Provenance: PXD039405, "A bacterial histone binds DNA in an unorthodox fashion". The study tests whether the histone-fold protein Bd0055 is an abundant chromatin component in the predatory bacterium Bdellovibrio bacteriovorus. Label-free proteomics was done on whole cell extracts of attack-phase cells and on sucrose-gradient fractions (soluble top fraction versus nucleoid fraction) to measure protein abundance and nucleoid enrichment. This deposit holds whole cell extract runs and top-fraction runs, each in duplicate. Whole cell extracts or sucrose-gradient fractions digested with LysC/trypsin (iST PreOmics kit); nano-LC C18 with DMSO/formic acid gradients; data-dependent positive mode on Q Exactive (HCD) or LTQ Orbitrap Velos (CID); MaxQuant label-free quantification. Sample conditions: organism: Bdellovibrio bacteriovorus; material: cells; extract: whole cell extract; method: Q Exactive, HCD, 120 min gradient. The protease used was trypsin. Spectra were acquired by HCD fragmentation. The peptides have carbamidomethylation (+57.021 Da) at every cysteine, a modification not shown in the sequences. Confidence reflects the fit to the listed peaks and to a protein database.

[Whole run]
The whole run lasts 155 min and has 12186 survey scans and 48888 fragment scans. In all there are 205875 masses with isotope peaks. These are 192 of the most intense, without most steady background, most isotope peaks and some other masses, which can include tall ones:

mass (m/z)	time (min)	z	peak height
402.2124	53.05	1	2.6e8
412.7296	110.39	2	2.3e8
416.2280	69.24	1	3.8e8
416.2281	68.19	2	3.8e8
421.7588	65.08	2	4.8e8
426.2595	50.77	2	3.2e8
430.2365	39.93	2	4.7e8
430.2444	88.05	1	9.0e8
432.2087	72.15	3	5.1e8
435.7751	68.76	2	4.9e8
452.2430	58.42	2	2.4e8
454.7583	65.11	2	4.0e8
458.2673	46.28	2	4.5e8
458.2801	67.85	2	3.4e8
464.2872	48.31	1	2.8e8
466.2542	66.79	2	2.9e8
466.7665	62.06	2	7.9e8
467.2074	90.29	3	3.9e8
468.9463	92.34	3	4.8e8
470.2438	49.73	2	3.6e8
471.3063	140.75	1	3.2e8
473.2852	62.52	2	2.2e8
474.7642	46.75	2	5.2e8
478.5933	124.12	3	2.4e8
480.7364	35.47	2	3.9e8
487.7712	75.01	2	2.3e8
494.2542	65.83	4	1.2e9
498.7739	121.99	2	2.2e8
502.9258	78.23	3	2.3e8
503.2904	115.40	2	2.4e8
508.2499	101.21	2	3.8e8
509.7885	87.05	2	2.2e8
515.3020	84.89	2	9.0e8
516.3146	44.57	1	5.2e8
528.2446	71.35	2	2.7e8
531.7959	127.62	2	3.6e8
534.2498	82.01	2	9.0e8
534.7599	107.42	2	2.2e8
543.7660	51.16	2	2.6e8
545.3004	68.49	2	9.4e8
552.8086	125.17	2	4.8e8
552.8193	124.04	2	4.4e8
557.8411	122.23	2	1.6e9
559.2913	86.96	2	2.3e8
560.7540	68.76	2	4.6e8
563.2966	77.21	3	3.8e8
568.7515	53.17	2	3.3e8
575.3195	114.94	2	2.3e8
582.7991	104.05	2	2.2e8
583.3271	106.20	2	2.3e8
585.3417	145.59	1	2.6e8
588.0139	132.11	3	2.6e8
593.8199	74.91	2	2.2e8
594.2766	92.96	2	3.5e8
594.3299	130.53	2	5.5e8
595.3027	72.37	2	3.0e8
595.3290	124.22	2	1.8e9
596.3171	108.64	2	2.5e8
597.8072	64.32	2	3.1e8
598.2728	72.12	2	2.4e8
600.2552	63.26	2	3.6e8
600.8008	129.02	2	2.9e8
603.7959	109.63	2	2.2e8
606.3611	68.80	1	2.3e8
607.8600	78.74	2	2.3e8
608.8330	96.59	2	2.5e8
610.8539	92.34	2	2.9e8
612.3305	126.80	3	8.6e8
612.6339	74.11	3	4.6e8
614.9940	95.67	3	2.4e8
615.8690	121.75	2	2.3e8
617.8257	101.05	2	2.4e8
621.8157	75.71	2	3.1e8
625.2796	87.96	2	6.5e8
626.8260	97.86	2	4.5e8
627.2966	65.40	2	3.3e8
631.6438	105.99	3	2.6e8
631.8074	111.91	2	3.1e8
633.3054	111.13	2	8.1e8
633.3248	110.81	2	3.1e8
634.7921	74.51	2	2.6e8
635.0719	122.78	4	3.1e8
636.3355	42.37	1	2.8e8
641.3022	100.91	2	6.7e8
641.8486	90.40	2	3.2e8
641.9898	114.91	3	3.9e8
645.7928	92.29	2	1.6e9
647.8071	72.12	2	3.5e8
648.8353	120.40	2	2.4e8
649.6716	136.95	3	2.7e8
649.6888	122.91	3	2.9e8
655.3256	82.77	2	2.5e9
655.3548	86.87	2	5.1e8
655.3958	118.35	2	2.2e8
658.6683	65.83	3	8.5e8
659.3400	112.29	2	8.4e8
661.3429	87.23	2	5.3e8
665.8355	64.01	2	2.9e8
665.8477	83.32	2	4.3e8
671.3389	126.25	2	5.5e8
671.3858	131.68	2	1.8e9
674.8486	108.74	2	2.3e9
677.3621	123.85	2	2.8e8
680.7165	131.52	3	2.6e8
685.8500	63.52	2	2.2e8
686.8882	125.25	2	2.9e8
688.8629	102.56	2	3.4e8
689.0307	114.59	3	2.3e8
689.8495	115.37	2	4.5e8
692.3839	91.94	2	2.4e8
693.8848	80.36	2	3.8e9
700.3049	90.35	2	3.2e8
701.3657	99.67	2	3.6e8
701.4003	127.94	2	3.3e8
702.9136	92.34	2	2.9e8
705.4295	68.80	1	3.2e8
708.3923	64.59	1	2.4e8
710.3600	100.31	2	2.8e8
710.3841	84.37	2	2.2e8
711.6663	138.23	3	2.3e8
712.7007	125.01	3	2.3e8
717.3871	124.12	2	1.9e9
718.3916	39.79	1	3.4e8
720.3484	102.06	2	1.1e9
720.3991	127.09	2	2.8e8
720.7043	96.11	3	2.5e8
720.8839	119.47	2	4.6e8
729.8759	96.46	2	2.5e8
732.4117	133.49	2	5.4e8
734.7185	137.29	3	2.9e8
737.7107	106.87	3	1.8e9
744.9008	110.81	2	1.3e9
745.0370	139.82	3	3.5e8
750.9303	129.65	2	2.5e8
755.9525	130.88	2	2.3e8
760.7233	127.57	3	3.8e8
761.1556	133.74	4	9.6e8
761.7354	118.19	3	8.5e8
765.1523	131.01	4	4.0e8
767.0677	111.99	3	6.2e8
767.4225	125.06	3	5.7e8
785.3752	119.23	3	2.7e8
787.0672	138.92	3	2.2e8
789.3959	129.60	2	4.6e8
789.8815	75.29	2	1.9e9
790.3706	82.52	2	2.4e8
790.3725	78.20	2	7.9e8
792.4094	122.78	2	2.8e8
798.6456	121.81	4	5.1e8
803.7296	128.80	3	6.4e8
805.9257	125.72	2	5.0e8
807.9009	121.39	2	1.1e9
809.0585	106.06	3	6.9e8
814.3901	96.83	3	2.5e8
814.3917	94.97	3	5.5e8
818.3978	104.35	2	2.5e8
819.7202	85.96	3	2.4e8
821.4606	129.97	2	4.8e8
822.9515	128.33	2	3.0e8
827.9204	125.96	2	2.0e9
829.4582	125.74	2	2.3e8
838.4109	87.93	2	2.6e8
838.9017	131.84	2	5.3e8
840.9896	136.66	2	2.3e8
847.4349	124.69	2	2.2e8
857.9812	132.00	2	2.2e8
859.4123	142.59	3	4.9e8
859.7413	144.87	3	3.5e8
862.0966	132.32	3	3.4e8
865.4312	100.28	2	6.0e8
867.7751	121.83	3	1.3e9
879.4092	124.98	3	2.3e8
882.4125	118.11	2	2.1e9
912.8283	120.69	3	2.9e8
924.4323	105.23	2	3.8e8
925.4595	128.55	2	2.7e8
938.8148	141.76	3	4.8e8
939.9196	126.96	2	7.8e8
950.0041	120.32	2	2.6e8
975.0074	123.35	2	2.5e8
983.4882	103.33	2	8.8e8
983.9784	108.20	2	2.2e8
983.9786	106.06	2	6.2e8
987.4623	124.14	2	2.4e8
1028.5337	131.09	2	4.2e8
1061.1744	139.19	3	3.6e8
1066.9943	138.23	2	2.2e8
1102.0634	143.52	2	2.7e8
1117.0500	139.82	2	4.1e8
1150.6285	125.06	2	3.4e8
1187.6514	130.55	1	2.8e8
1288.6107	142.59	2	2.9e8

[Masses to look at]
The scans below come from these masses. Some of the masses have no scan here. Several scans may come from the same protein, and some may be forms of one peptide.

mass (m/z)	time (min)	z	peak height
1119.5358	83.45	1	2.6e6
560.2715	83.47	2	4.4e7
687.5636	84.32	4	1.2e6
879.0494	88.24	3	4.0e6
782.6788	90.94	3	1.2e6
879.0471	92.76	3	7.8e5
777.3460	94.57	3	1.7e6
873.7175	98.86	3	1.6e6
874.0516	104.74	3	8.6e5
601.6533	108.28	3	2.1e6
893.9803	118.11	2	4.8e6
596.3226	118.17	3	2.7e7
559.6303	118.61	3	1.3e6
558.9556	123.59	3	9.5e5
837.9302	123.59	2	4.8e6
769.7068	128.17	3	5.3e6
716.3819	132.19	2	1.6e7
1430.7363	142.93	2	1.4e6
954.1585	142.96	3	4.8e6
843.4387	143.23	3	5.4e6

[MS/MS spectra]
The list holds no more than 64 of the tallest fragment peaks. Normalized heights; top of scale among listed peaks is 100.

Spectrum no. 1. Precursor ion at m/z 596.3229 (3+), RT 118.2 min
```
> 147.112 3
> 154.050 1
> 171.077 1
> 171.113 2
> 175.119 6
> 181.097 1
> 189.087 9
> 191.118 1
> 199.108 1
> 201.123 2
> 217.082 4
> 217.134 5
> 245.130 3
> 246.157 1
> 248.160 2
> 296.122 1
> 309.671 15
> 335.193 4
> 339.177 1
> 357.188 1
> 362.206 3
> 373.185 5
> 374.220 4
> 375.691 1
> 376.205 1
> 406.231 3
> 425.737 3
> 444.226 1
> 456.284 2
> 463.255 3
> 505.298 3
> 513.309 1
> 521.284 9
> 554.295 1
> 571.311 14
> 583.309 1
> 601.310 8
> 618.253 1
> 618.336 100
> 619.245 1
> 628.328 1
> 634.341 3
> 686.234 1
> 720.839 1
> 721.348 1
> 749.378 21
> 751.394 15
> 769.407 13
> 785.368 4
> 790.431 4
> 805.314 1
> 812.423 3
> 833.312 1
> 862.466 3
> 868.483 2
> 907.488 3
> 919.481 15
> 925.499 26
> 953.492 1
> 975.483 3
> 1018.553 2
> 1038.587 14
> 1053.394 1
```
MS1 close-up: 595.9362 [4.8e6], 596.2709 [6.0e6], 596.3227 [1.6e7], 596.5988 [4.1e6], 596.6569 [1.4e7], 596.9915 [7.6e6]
Call: KVDIDPTVGLMPFQAR (confidence 0.99)
Fragment assignments: 175.119 is y1; 246.157 is y2; 374.220 is y3; 521.284 is y4; 618.336 is y5; 309.671 is y5++; 749.378 is y6; 862.466 is y7; 919.481 is y8; 1018.553 is y9; 456.284 is b4; 571.311 is b5; 769.407 is b7; 868.483 is b8; 925.499 is b9; 463.255 is b9++; 1038.587 is b10; 357.188 is y3-NH3; 601.310 is y5-NH3; 751.394 is b7-H2O; 376.205 is b7-H2O++; 425.737 is b8-H2O++; 907.488 is b9-H2O; 171.113 is int(GL); 181.097 is int(PT-H2O); 199.108 is int(PT); 201.123 is int(TV); 217.134 is int(PF-CO); 245.130 is int(PF); 373.185 is int(PFQ); 444.226 is int(PFQA)

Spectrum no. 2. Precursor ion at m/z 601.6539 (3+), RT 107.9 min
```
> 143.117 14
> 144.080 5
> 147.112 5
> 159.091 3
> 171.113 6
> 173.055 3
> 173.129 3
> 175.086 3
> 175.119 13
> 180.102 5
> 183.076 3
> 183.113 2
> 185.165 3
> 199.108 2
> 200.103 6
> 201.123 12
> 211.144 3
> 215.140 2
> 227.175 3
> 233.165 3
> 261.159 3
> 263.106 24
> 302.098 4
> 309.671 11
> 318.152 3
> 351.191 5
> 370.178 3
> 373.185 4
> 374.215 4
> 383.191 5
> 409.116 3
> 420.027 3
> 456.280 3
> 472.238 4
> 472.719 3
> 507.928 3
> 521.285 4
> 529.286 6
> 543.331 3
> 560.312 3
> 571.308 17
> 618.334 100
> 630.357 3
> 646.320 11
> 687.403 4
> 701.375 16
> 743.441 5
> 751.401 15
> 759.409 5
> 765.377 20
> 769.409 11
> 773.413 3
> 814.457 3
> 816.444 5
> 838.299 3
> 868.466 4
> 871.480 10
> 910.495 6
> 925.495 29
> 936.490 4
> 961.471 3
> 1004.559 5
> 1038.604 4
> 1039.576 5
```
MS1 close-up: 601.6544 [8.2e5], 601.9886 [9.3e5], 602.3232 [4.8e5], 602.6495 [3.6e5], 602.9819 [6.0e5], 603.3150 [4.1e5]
Relative to scan 1, this peptide measures about 15.99 Da heavier. Recurring here: that scan's b7, b8, b9, y1, y3, y4, y5 and y5++. Moved by the same mass: that scan's y6 to 765.377.
Call: KVDIDPTVGLM[Oxidation]PFQAR (confidence 0.99)
Fragment assignments: 175.119 is y1; 374.215 is y3; 521.285 is y4; 618.334 is y5; 309.671 is y5++; 765.377 is y6; 383.191 is y6++; 456.280 is b4; 571.308 is b5; 769.409 is b7; 868.466 is b8; 925.495 is b9; 701.375 is y6-CH4SO; 351.191 is y6-CH4SO++; 814.457 is y7-CH4SO; 871.480 is y8-CH4SO; 211.144 is b2-NH3; 751.401 is b7-H2O; 143.117 is int(GL-CO); 171.113 is int(GL); 173.129 is int(TV-CO); 183.113 is int(TV-H2O); 199.108 is int(PT); 200.103 is int(QA); 201.123 is int(TV); 373.185 is int(PFQ)

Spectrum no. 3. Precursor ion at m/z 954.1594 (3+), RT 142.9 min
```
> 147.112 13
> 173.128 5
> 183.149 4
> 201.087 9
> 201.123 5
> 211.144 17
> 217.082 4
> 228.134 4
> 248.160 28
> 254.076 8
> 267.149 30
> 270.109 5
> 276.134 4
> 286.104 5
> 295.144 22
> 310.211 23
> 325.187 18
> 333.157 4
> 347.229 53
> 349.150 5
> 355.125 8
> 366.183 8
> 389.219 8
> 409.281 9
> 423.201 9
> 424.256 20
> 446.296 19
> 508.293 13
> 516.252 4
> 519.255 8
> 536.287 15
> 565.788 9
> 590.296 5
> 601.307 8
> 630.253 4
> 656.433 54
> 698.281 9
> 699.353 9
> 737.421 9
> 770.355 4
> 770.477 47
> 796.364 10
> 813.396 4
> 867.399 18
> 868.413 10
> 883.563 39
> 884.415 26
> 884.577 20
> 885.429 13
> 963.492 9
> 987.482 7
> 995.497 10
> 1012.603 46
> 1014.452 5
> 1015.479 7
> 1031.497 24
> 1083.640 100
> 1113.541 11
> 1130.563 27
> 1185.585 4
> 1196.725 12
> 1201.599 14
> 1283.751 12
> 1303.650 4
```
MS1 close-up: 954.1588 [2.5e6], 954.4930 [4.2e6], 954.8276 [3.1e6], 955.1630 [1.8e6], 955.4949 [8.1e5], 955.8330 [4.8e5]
Call: FFAGLYNAFVATDCSIAEINPLVVTK (confidence 0.99)
Fragment assignments: 147.112 is y1; 248.160 is y2; 347.229 is y3; 446.296 is y4; 656.433 is y6; 770.477 is y7; 883.563 is y8; 1012.603 is y9; 1083.640 is y10; 1196.725 is y11; 1283.751 is y12; 295.144 is b2; 366.183 is b3; 423.201 is b4; 536.287 is b5; 699.353 is b6; 813.396 is b7; 1031.497 is b9; 1130.563 is b10; 1201.599 is b11; 796.364 is b7-NH3; 867.399 is b8-NH3; 1113.541 is b10-NH3; 267.149 is a2; 508.293 is a5; 173.128 is int(SI-CO); 183.149 is int(PL-CO); 201.087 is int(AE); 201.123 is int(SI); 211.144 is int(PL); 217.082 is int(TD); 228.134 is int(IN); 276.134 is int(FAG); 310.211 is int(PLV); 325.187 is int(INP); 333.157 is int(NAF); 349.150 is int(YNA); 389.219 is int(FAGL); 409.281 is int(PLVV); 424.256 is int(NPLV)

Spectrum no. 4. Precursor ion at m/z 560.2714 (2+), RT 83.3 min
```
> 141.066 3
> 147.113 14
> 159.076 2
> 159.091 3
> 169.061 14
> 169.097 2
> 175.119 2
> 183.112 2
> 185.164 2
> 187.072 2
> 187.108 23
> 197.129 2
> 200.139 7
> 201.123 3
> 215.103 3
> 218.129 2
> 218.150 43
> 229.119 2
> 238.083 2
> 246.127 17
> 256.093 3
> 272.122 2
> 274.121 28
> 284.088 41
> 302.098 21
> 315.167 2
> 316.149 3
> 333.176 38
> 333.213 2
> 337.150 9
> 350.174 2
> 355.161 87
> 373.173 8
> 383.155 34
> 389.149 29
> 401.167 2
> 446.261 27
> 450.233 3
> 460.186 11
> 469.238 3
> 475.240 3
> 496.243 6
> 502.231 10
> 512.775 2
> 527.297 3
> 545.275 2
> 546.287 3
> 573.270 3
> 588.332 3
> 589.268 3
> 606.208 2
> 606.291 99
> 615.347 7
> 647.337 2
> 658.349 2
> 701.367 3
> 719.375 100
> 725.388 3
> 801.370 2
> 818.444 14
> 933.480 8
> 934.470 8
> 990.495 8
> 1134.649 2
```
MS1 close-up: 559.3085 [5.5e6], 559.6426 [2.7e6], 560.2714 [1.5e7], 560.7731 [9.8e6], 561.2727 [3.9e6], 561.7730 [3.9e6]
Call: EGDVLCLDAK (confidence 0.99)
Fragment assignments: 147.113 is y1; 218.150 is y2; 333.176 is y3; 446.261 is y4; 606.291 is y5; 719.375 is y6; 818.444 is y7; 990.495 is y9; 187.072 is b2; 302.098 is b3; 401.167 is b4; 200.139 is y2-H2O; 201.123 is y2-NH3; 315.167 is y3-H2O; 316.149 is y3-NH3; 589.268 is y5-NH3; 701.367 is y6-H2O; 169.061 is b2-H2O; 284.088 is b3-H2O; 383.155 is b4-H2O; 496.243 is b5-H2O; 159.076 is a2; 373.173 is a4; 187.108 is int(DV-CO); 215.103 is int(DV); 229.119 is int(LD); 246.127 is int(LC-CO); 272.122 is int(GDV); 274.121 is int(LC); 389.149 is int(CLD); 460.186 is int(CLDA); 502.231 is int(LCLD)

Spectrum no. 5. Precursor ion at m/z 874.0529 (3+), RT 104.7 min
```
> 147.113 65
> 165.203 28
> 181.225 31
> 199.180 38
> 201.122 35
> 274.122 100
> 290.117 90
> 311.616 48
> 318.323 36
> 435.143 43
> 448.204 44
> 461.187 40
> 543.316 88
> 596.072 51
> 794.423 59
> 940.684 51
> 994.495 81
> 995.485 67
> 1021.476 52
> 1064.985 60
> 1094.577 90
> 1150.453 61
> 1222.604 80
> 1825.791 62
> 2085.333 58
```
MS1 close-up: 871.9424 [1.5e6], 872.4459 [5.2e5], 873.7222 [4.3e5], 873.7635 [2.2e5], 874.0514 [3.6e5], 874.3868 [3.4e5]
Call: AAM[Oxidation]MASSEGGMDIEEVAEHNPDAIK via the M+1 peak (confidence 0.40); else AAMMASSEGGM[Oxidation]DIEEVAEHNPDAIK via the M+1 peak (confidence 0.30); else AAMM[Oxidation]ASSEGGMDIEEVAEHNPDAIK via the M+1 peak (confidence 0.20)
Fragment assignments for the first candidate: 147.113 is y1; 543.316 is y5; 794.423 is y7; 994.495 is y9; 1222.604 is y11; 290.117 is b3

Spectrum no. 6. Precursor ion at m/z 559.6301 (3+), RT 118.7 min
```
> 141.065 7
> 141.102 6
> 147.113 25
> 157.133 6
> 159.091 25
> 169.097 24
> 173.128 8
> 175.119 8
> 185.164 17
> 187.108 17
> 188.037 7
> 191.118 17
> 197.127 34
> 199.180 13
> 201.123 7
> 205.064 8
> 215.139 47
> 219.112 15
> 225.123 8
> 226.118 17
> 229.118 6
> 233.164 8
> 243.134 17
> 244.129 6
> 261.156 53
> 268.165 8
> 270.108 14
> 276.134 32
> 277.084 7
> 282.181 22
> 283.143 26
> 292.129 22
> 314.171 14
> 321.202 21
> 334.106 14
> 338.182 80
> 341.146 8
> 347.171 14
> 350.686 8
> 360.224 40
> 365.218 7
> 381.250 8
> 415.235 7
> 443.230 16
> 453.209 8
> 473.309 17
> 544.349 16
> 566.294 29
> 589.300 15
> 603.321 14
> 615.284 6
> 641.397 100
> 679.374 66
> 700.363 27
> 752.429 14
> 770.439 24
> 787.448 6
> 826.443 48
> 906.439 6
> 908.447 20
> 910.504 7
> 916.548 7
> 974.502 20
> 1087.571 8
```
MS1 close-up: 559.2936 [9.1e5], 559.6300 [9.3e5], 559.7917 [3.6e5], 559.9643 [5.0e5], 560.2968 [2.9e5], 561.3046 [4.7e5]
Call: ELAFQIGM[Oxidation]EPAIVNK via the M+1 peak (confidence 0.99)
Fragment assignments: 147.113 is y1; 261.156 is y2; 360.224 is y3; 473.309 is y4; 544.349 is y5; 641.397 is y6; 321.202 is y6++; 770.439 is y7; 974.502 is y9; 1087.571 is y10; 243.134 is b2; 314.171 is b3; 589.300 is b5; 906.439 is b8; 244.129 is y2-NH3; 752.429 is y7-H2O; 910.504 is y9-CH4SO; 225.123 is b2-H2O; 443.230 is b4-H2O; 215.139 is a2; 282.181 is int(PAI); 334.106 is int(GM[Oxidation]E); 347.171 is int(AFQ); 381.250 is int(PAIV)

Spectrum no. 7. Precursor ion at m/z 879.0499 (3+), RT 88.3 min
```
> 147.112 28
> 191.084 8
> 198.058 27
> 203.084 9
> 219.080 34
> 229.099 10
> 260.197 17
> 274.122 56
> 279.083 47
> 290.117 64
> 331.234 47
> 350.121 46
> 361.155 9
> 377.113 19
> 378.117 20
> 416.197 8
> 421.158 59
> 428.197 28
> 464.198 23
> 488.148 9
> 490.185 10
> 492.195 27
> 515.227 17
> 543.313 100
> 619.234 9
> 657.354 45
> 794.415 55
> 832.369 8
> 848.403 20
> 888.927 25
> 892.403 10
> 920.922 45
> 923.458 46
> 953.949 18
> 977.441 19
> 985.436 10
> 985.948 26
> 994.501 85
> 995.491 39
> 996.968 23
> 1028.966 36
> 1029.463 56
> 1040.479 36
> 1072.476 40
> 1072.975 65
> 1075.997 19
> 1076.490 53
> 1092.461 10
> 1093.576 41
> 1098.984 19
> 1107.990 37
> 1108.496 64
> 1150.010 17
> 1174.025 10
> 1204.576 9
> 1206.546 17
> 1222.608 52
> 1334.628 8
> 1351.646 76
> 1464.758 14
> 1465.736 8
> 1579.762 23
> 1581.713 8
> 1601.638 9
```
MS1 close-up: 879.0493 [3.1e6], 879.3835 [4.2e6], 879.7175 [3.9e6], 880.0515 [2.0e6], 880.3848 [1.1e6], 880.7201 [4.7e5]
Call: AAM[Oxidation]MASSEGGM[Oxidation]DIEEVAEHNPDAIK (confidence 0.50); else AAMM[Oxidation]ASSEGGM[Oxidation]DIEEVAEHNPDAIK (confidence 0.45)
Fragment assignments for the first candidate: 147.112 is y1; 260.197 is y2; 331.234 is y3; 543.313 is y5; 657.354 is y6; 794.415 is y7; 923.458 is y8; 994.501 is y9; 1093.576 is y10; 1222.608 is y11; 1351.646 is y12; 1579.762 is y14; 892.403 is y16++; 920.922 is y17++; 985.436 is y18++; 1028.966 is y19++; 1072.476 is y20++; 1107.990 is y21++; 290.117 is b3; 421.158 is b4; 492.195 is b5; 1334.628 is y12-NH3; 888.927 is y17-CH4SO++; 1040.479 is y20-CH4SO++; 1075.997 is y21-CH4SO++; 1098.984 is y21-H2O++; 428.197 is b5-CH4SO; 515.227 is b6-CH4SO; 464.198 is a5; 191.084 is int(AM[Oxidation]-CO); 203.084 is int(MA); 219.080 is int(AM[Oxidation]); 279.083 is int(M[Oxidation]M); 350.121 is int(AM[Oxidation]M); 377.113 is int(GGM[Oxidation]D); 1029.463 is y19++ M+1; 1072.975 is y20++ M+1; 1108.496 is y21++ M+1

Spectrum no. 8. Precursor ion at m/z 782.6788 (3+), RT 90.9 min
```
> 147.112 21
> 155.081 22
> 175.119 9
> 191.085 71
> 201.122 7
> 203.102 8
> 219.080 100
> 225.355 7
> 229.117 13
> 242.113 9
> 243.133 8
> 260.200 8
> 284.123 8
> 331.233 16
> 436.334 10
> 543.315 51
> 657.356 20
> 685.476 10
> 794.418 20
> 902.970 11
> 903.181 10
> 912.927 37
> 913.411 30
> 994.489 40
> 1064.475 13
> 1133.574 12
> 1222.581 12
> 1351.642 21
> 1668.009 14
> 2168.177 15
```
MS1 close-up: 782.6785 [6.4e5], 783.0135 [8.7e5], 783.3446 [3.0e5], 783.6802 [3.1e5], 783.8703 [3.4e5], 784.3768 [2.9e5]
Call: M[Oxidation]ASSEGGMDIEEVAEHNPDAIK (confidence 0.90)
Fragment assignments: 147.112 is y1; 260.200 is y2; 331.233 is y3; 543.315 is y5; 657.356 is y6; 794.418 is y7; 994.489 is y9; 1351.642 is y12; 912.927 is y17++; 1064.475 is y20++; 219.080 is b2; 155.081 is b2-CH4SO; 242.113 is b3-CH4SO; 191.085 is a2; 201.122 is int(DI-CO); 229.117 is int(DI); 243.133 is int(IE); 284.123 is int(PDA)

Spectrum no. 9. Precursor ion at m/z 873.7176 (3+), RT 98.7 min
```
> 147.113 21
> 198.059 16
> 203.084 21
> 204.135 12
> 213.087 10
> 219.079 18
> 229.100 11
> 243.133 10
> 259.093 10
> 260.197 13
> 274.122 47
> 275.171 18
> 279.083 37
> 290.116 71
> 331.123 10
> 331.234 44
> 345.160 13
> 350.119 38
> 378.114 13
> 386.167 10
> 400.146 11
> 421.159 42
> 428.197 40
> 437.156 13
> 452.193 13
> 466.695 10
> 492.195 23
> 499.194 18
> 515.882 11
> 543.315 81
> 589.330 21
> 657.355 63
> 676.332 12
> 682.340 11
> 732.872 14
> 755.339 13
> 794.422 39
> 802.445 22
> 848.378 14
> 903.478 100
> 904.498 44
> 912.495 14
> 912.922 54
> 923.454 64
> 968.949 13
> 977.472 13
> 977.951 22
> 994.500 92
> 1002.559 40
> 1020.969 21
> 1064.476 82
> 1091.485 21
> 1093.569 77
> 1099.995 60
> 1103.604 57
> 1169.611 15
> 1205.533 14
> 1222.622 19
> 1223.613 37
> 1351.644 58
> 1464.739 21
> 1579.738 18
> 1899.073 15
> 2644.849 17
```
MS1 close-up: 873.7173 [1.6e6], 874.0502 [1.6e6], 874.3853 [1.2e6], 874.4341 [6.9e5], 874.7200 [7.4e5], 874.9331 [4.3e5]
Compared with scan 8, the neutral mass is about 273.12 Da heavier. Shared peaks include scan 8's y3, y5, y6, y7, y9, y12, y17++ and y20++. Moved by the same mass: scan 8's b2 to 492.195 (b5 here).
Call: AAMM[Oxidation]ASSEGGMDIEEVAEHNPDAIK (confidence 0.55); else AAM[Oxidation]MASSEGGMDIEEVAEHNPDAIK (confidence 0.45)
Fragment assignments for the first candidate: 147.113 is y1; 260.197 is y2; 331.234 is y3; 543.315 is y5; 657.355 is y6; 794.422 is y7; 923.454 is y8; 994.500 is y9; 1093.569 is y10; 1222.622 is y11; 1351.644 is y12; 676.332 is y12++; 1464.739 is y13; 732.872 is y13++; 1579.738 is y14; 912.922 is y17++; 1020.969 is y19++; 1064.476 is y20++; 1099.995 is y21++; 274.122 is b3; 421.159 is b4; 492.195 is b5; 977.472 is y9-NH3; 968.949 is y18-NH3++; 1091.485 is y21-NH3++; 428.197 is b5-CH4SO; 203.084 is int(AM); 213.087 is int(PD); 219.079 is int(M[Oxidation]A); 243.133 is int(IE); 259.093 is int(EE); 279.083 is int(MM[Oxidation]); 331.123 is int(SEGG); 350.119 is int(AMM[Oxidation]); 437.156 is int(MM[Oxidation]AS); 452.193 is int(AEHN)

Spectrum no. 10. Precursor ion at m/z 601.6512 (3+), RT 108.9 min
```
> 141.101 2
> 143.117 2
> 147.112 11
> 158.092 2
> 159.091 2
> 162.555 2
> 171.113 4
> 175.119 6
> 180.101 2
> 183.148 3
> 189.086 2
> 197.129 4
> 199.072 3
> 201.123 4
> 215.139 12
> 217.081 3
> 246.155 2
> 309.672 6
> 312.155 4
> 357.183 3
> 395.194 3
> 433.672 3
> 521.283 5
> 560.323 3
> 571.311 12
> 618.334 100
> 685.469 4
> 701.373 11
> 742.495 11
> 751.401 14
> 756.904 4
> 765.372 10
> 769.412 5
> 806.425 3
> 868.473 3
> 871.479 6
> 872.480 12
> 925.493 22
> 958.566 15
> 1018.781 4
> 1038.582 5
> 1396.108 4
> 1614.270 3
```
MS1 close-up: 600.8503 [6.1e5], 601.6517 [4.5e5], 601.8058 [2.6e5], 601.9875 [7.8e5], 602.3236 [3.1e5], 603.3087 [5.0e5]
The same precursor as scan 2. Recurring here: scan 2's b7, b8, b9, y1, y4, y5, y5++ and y6.
Call: KVDIDPTVGLM[Oxidation]PFQAR (confidence 0.99)
Fragment assignments: 175.119 is y1; 246.155 is y2; 521.283 is y4; 618.334 is y5; 309.672 is y5++; 765.372 is y6; 571.311 is b5; 769.412 is b7; 868.473 is b8; 925.493 is b9; 1038.582 is b10; 158.092 is y1-NH3; 357.183 is y3-NH3; 701.373 is y6-CH4SO; 871.479 is y8-CH4SO; 751.401 is b7-H2O; 143.117 is int(GL-CO); 171.113 is int(GL); 201.123 is int(TV)

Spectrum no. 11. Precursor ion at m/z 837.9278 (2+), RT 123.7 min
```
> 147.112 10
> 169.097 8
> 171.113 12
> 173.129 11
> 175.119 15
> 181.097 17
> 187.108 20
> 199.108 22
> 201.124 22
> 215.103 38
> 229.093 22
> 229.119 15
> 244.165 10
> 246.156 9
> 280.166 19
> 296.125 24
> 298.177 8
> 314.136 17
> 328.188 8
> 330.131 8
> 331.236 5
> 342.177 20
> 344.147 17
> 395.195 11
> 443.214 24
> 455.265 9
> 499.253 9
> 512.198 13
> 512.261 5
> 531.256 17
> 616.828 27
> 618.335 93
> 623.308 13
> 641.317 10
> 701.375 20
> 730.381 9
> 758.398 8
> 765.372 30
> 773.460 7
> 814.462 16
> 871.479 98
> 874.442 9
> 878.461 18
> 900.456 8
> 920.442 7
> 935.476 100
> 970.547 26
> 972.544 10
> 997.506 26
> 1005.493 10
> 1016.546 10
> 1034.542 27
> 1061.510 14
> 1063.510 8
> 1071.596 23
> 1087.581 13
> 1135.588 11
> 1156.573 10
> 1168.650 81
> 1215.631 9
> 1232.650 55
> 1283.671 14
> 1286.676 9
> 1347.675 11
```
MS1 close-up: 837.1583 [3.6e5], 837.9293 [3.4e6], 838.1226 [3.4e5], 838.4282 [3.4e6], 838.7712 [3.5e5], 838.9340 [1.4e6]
Against scan 10, the neutral mass is about 128.09 Da lighter. Recurring here: that scan's y1, y2, y5 and y6. Shifted by that mass: that scan's b5 to 443.214 (b4 here), b7 to 641.317 (b6 here).
Call: VDIDPTVGLM[Oxidation]PFQAR (confidence 0.99)
Fragment assignments: 175.119 is y1; 246.156 is y2; 618.335 is y5; 765.372 is y6; 878.461 is y7; 935.476 is y8; 1034.542 is y9; 1135.588 is y10; 1232.650 is y11; 616.828 is y11++; 1347.675 is y12; 215.103 is b2; 328.188 is b3; 443.214 is b4; 641.317 is b6; 701.375 is y6-CH4SO; 814.462 is y7-CH4SO; 871.479 is y8-CH4SO; 970.547 is y9-CH4SO; 1071.596 is y10-CH4SO; 1168.650 is y11-CH4SO; 1215.631 is y11-NH3; 1283.671 is y12-CH4SO; 623.308 is b6-H2O; 187.108 is a2; 171.113 is int(GL); 173.129 is int(TV-CO); 181.097 is int(PT-H2O); 199.108 is int(PT); 201.124 is int(TV); 229.119 is int(DI); 280.166 is int(PTV-H2O); 296.125 is int(DPT-H2O); 298.177 is int(PTV); 314.136 is int(DPT); 344.147 is int(DID)

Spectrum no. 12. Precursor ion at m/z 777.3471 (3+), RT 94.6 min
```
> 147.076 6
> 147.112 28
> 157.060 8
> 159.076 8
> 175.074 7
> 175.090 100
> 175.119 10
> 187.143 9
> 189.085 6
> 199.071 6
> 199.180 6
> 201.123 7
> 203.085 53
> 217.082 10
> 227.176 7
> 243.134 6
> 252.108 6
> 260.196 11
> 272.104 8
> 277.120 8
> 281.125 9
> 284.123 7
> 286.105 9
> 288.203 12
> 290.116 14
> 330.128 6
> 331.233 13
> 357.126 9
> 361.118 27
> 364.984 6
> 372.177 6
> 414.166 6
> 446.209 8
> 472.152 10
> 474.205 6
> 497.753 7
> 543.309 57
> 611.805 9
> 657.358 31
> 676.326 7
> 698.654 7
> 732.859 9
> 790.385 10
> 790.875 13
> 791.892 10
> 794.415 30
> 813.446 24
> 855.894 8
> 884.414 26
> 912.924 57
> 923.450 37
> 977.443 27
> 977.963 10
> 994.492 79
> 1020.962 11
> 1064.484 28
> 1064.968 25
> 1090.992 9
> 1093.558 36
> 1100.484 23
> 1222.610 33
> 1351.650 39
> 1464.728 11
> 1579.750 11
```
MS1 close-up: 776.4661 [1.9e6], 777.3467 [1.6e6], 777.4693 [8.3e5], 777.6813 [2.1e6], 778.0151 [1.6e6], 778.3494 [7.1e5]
Compared with scan 8, the neutral mass is about 16.00 Da lighter. Shared peaks include scan 8's y3, y5, y6, y7, y9, y12, y17++ and y20++. Moved by the same mass: scan 8's b2 to 203.085.
Call: MASSEGGMDIEEVAEHNPDAIK (confidence 0.99)
Fragment assignments: 147.112 is y1; 260.196 is y2; 331.233 is y3; 543.309 is y5; 657.358 is y6; 794.415 is y7; 923.450 is y8; 994.492 is y9; 497.753 is y9++; 1093.558 is y10; 1222.610 is y11; 611.805 is y11++; 1351.650 is y12; 676.326 is y12++; 1464.728 is y13; 732.859 is y13++; 1579.750 is y14; 790.385 is y14++; 855.894 is y15++; 884.414 is y16++; 912.924 is y17++; 977.443 is y18++; 1020.962 is y19++; 1064.484 is y20++; 203.085 is b2; 290.116 is b3; 1090.992 is y21-H2O++; 272.104 is b3-H2O; 175.090 is a2; 159.076 is int(AS); 189.085 is int(SE-CO); 199.071 is int(SE-H2O); 217.082 is int(SE); 243.134 is int(IE); 252.108 is int(HN); 284.123 is int(PDA); 361.118 is int(GGMD); 372.177 is int(IEE)

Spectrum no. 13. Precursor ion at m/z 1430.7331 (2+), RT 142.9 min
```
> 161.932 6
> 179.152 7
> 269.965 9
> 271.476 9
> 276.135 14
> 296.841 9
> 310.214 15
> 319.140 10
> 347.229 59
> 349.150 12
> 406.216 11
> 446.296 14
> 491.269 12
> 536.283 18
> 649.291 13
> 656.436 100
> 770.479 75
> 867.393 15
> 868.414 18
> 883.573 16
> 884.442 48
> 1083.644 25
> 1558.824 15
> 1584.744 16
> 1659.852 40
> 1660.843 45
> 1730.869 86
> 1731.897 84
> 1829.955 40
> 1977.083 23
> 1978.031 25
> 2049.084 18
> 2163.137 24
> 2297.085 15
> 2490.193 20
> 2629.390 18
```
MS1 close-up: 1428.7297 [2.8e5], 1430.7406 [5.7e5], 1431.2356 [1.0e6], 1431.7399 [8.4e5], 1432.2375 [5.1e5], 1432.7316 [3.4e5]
Same neutral mass as scan 3, at another charge and at about the same time. Shared peaks include scan 3's b5, y3, y4, y6, y7, y8 and y10.
Call: FFAGLYNAFVATDCSIAEINPLVVTK (confidence 0.90)
Fragment assignments: 347.229 is y3; 446.296 is y4; 656.436 is y6; 770.479 is y7; 883.573 is y8; 1083.644 is y10; 1558.824 is y14; 1659.852 is y15; 1730.869 is y16; 1829.955 is y17; 536.283 is b5; 884.442 is b8; 867.393 is b8-NH3; 276.135 is int(FAG); 310.214 is int(PLV); 349.150 is int(YNA); 1660.843 is y15 M+1

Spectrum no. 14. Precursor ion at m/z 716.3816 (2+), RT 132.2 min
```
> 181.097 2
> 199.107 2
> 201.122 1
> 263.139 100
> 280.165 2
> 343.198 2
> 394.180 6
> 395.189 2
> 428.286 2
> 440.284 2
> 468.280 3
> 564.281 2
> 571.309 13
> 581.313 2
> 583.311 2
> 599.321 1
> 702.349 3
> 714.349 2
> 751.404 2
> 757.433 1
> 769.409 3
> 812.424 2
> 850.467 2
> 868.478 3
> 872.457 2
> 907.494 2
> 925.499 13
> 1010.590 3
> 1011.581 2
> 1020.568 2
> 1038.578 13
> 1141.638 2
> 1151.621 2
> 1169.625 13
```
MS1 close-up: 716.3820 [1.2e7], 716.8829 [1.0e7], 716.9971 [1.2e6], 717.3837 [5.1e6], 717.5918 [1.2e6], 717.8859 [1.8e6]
Relative to scan 1, this peptide measures about 355.20 Da lighter. Shared peaks include scan 1's b5, b7, b8, b9 and b10. Moved by the same mass: that scan's y5 to 263.139 (y2 here), y6 to 394.180 (y3 here), y8 to 564.281 (y5 here).
Call: KVDIDPTVGLMPF (confidence 0.99)
Fragment assignments: 263.139 is y2; 394.180 is y3; 564.281 is y5; 343.198 is b3; 571.309 is b5; 769.409 is b7; 868.478 is b8; 925.499 is b9; 1038.578 is b10; 1169.625 is b11; 751.404 is b7-H2O; 850.467 is b8-H2O; 907.494 is b9-H2O; 1020.568 is b10-H2O; 1151.621 is b11-H2O; 1010.590 is a10; 181.097 is int(PT-H2O); 199.107 is int(PT); 201.122 is int(TV); 468.280 is int(PTVGL); 599.321 is int(PTVGLM)

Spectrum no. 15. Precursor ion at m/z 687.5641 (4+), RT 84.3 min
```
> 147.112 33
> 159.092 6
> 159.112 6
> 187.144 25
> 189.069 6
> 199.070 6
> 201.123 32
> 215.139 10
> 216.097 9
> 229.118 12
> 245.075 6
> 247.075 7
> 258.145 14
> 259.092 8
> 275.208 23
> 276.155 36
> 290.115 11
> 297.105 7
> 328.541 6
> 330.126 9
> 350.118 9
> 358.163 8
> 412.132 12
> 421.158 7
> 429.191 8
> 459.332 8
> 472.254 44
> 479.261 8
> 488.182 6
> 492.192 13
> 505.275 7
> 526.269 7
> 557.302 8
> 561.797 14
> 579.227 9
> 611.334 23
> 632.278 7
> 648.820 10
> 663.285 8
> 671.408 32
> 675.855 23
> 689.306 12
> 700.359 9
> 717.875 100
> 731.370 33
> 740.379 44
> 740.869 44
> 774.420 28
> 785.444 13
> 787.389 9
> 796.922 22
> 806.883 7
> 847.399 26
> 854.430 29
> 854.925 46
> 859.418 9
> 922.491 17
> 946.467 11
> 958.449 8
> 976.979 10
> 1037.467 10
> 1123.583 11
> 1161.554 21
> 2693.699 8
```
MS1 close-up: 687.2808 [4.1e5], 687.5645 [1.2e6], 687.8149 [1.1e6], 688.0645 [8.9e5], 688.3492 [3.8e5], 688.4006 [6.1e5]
Call: AAM[Oxidation]MASSEGGMDIEEVAEHNPDAIKK (confidence 0.85); else AAMM[Oxidation]ASSEGGMDIEEVAEHNPDAIKK (confidence 0.15)
Fragment assignments for the first candidate: 147.112 is y1; 275.208 is y2; 459.332 is y4; 671.408 is y6; 785.444 is y7; 561.797 is y10++; 611.334 is y11++; 675.855 is y12++; 740.379 is y13++; 796.922 is y14++; 854.430 is y15++; 976.979 is y18++; 290.115 is b3; 421.158 is b4; 492.192 is b5; 579.227 is b6; 731.370 is y13-H2O++; 350.118 is int(AM[Oxidation]M); 358.163 is int(DIE); 854.925 is y15++ M+1

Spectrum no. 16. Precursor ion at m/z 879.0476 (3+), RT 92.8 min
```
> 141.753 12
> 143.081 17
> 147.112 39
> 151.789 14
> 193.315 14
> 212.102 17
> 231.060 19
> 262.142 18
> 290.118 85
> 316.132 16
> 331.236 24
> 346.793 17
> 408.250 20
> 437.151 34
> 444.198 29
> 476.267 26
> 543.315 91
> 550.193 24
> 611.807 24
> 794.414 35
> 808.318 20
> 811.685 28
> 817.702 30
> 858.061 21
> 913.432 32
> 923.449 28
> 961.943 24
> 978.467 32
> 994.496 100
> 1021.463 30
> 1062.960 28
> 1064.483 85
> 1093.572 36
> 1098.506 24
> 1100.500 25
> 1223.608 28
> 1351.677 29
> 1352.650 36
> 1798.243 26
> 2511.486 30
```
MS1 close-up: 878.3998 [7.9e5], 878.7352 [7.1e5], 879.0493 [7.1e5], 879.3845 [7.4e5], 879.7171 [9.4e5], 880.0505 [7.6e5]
Against scan 8, the neutral mass is about 289.11 Da heavier. The peaks in common include that scan's y1, y3, y5, y7, y9 and y20++.
Call: AAM[Oxidation]M[Oxidation]ASSEGGMDIEEVAEHNPDAIK (confidence 0.98)
Fragment assignments: 147.112 is y1; 331.236 is y3; 543.315 is y5; 794.414 is y7; 923.449 is y8; 994.496 is y9; 1093.572 is y10; 611.807 is y11++; 1064.483 is y20++; 143.081 is b2; 290.118 is b3; 437.151 is b4; 212.102 is int(NP)

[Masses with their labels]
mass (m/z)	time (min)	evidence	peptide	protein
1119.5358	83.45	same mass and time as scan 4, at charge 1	EGDVLCLDAK	sucC
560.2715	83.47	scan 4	EGDVLCLDAK	sucC
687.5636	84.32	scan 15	AAM[Oxidation]MASSEGGMDIEEVAEHNPDAIKK (site uncertain)	sucC
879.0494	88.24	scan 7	AAM[Oxidation]MASSEGGM[Oxidation]DIEEVAEHNPDAIK (site uncertain)	sucC
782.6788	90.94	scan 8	M[Oxidation]ASSEGGMDIEEVAEHNPDAIK	sucC
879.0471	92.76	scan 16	AAM[Oxidation]M[Oxidation]ASSEGGMDIEEVAEHNPDAIK	sucC
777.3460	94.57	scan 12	MASSEGGMDIEEVAEHNPDAIK	sucC
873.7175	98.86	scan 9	AAMM[Oxidation]ASSEGGMDIEEVAEHNPDAIK (site uncertain)	sucC
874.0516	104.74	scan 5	AAM[Oxidation]MASSEGGMDIEEVAEHNPDAIK via the M+1 peak (site uncertain)	sucC
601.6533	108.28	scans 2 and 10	KVDIDPTVGLM[Oxidation]PFQAR	sucC
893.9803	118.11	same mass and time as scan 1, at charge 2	KVDIDPTVGLMPFQAR	sucC
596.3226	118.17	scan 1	KVDIDPTVGLMPFQAR	sucC
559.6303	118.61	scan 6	ELAFQIGM[Oxidation]EPAIVNK via the M+1 peak	sucC
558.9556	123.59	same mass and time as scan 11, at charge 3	VDIDPTVGLM[Oxidation]PFQAR	sucC
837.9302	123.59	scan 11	VDIDPTVGLM[Oxidation]PFQAR	sucC
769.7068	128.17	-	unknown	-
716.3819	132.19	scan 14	KVDIDPTVGLMPF	sucC
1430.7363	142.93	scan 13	FFAGLYNAFVATDCSIAEINPLVVTK	sucC
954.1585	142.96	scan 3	FFAGLYNAFVATDCSIAEINPLVVTK	sucC
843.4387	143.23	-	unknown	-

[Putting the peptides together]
- Scans 1, 2, 3, 4, 5, 6, 7, 8, 9, 10, 11, 12, 13, 14, 15 and 16: 9 peptides of Succinate--CoA ligase [ADP-forming] subunit beta (sucC, Q6MGW1). These scans cover residues 121-176 and 180-215 of its 387 residues.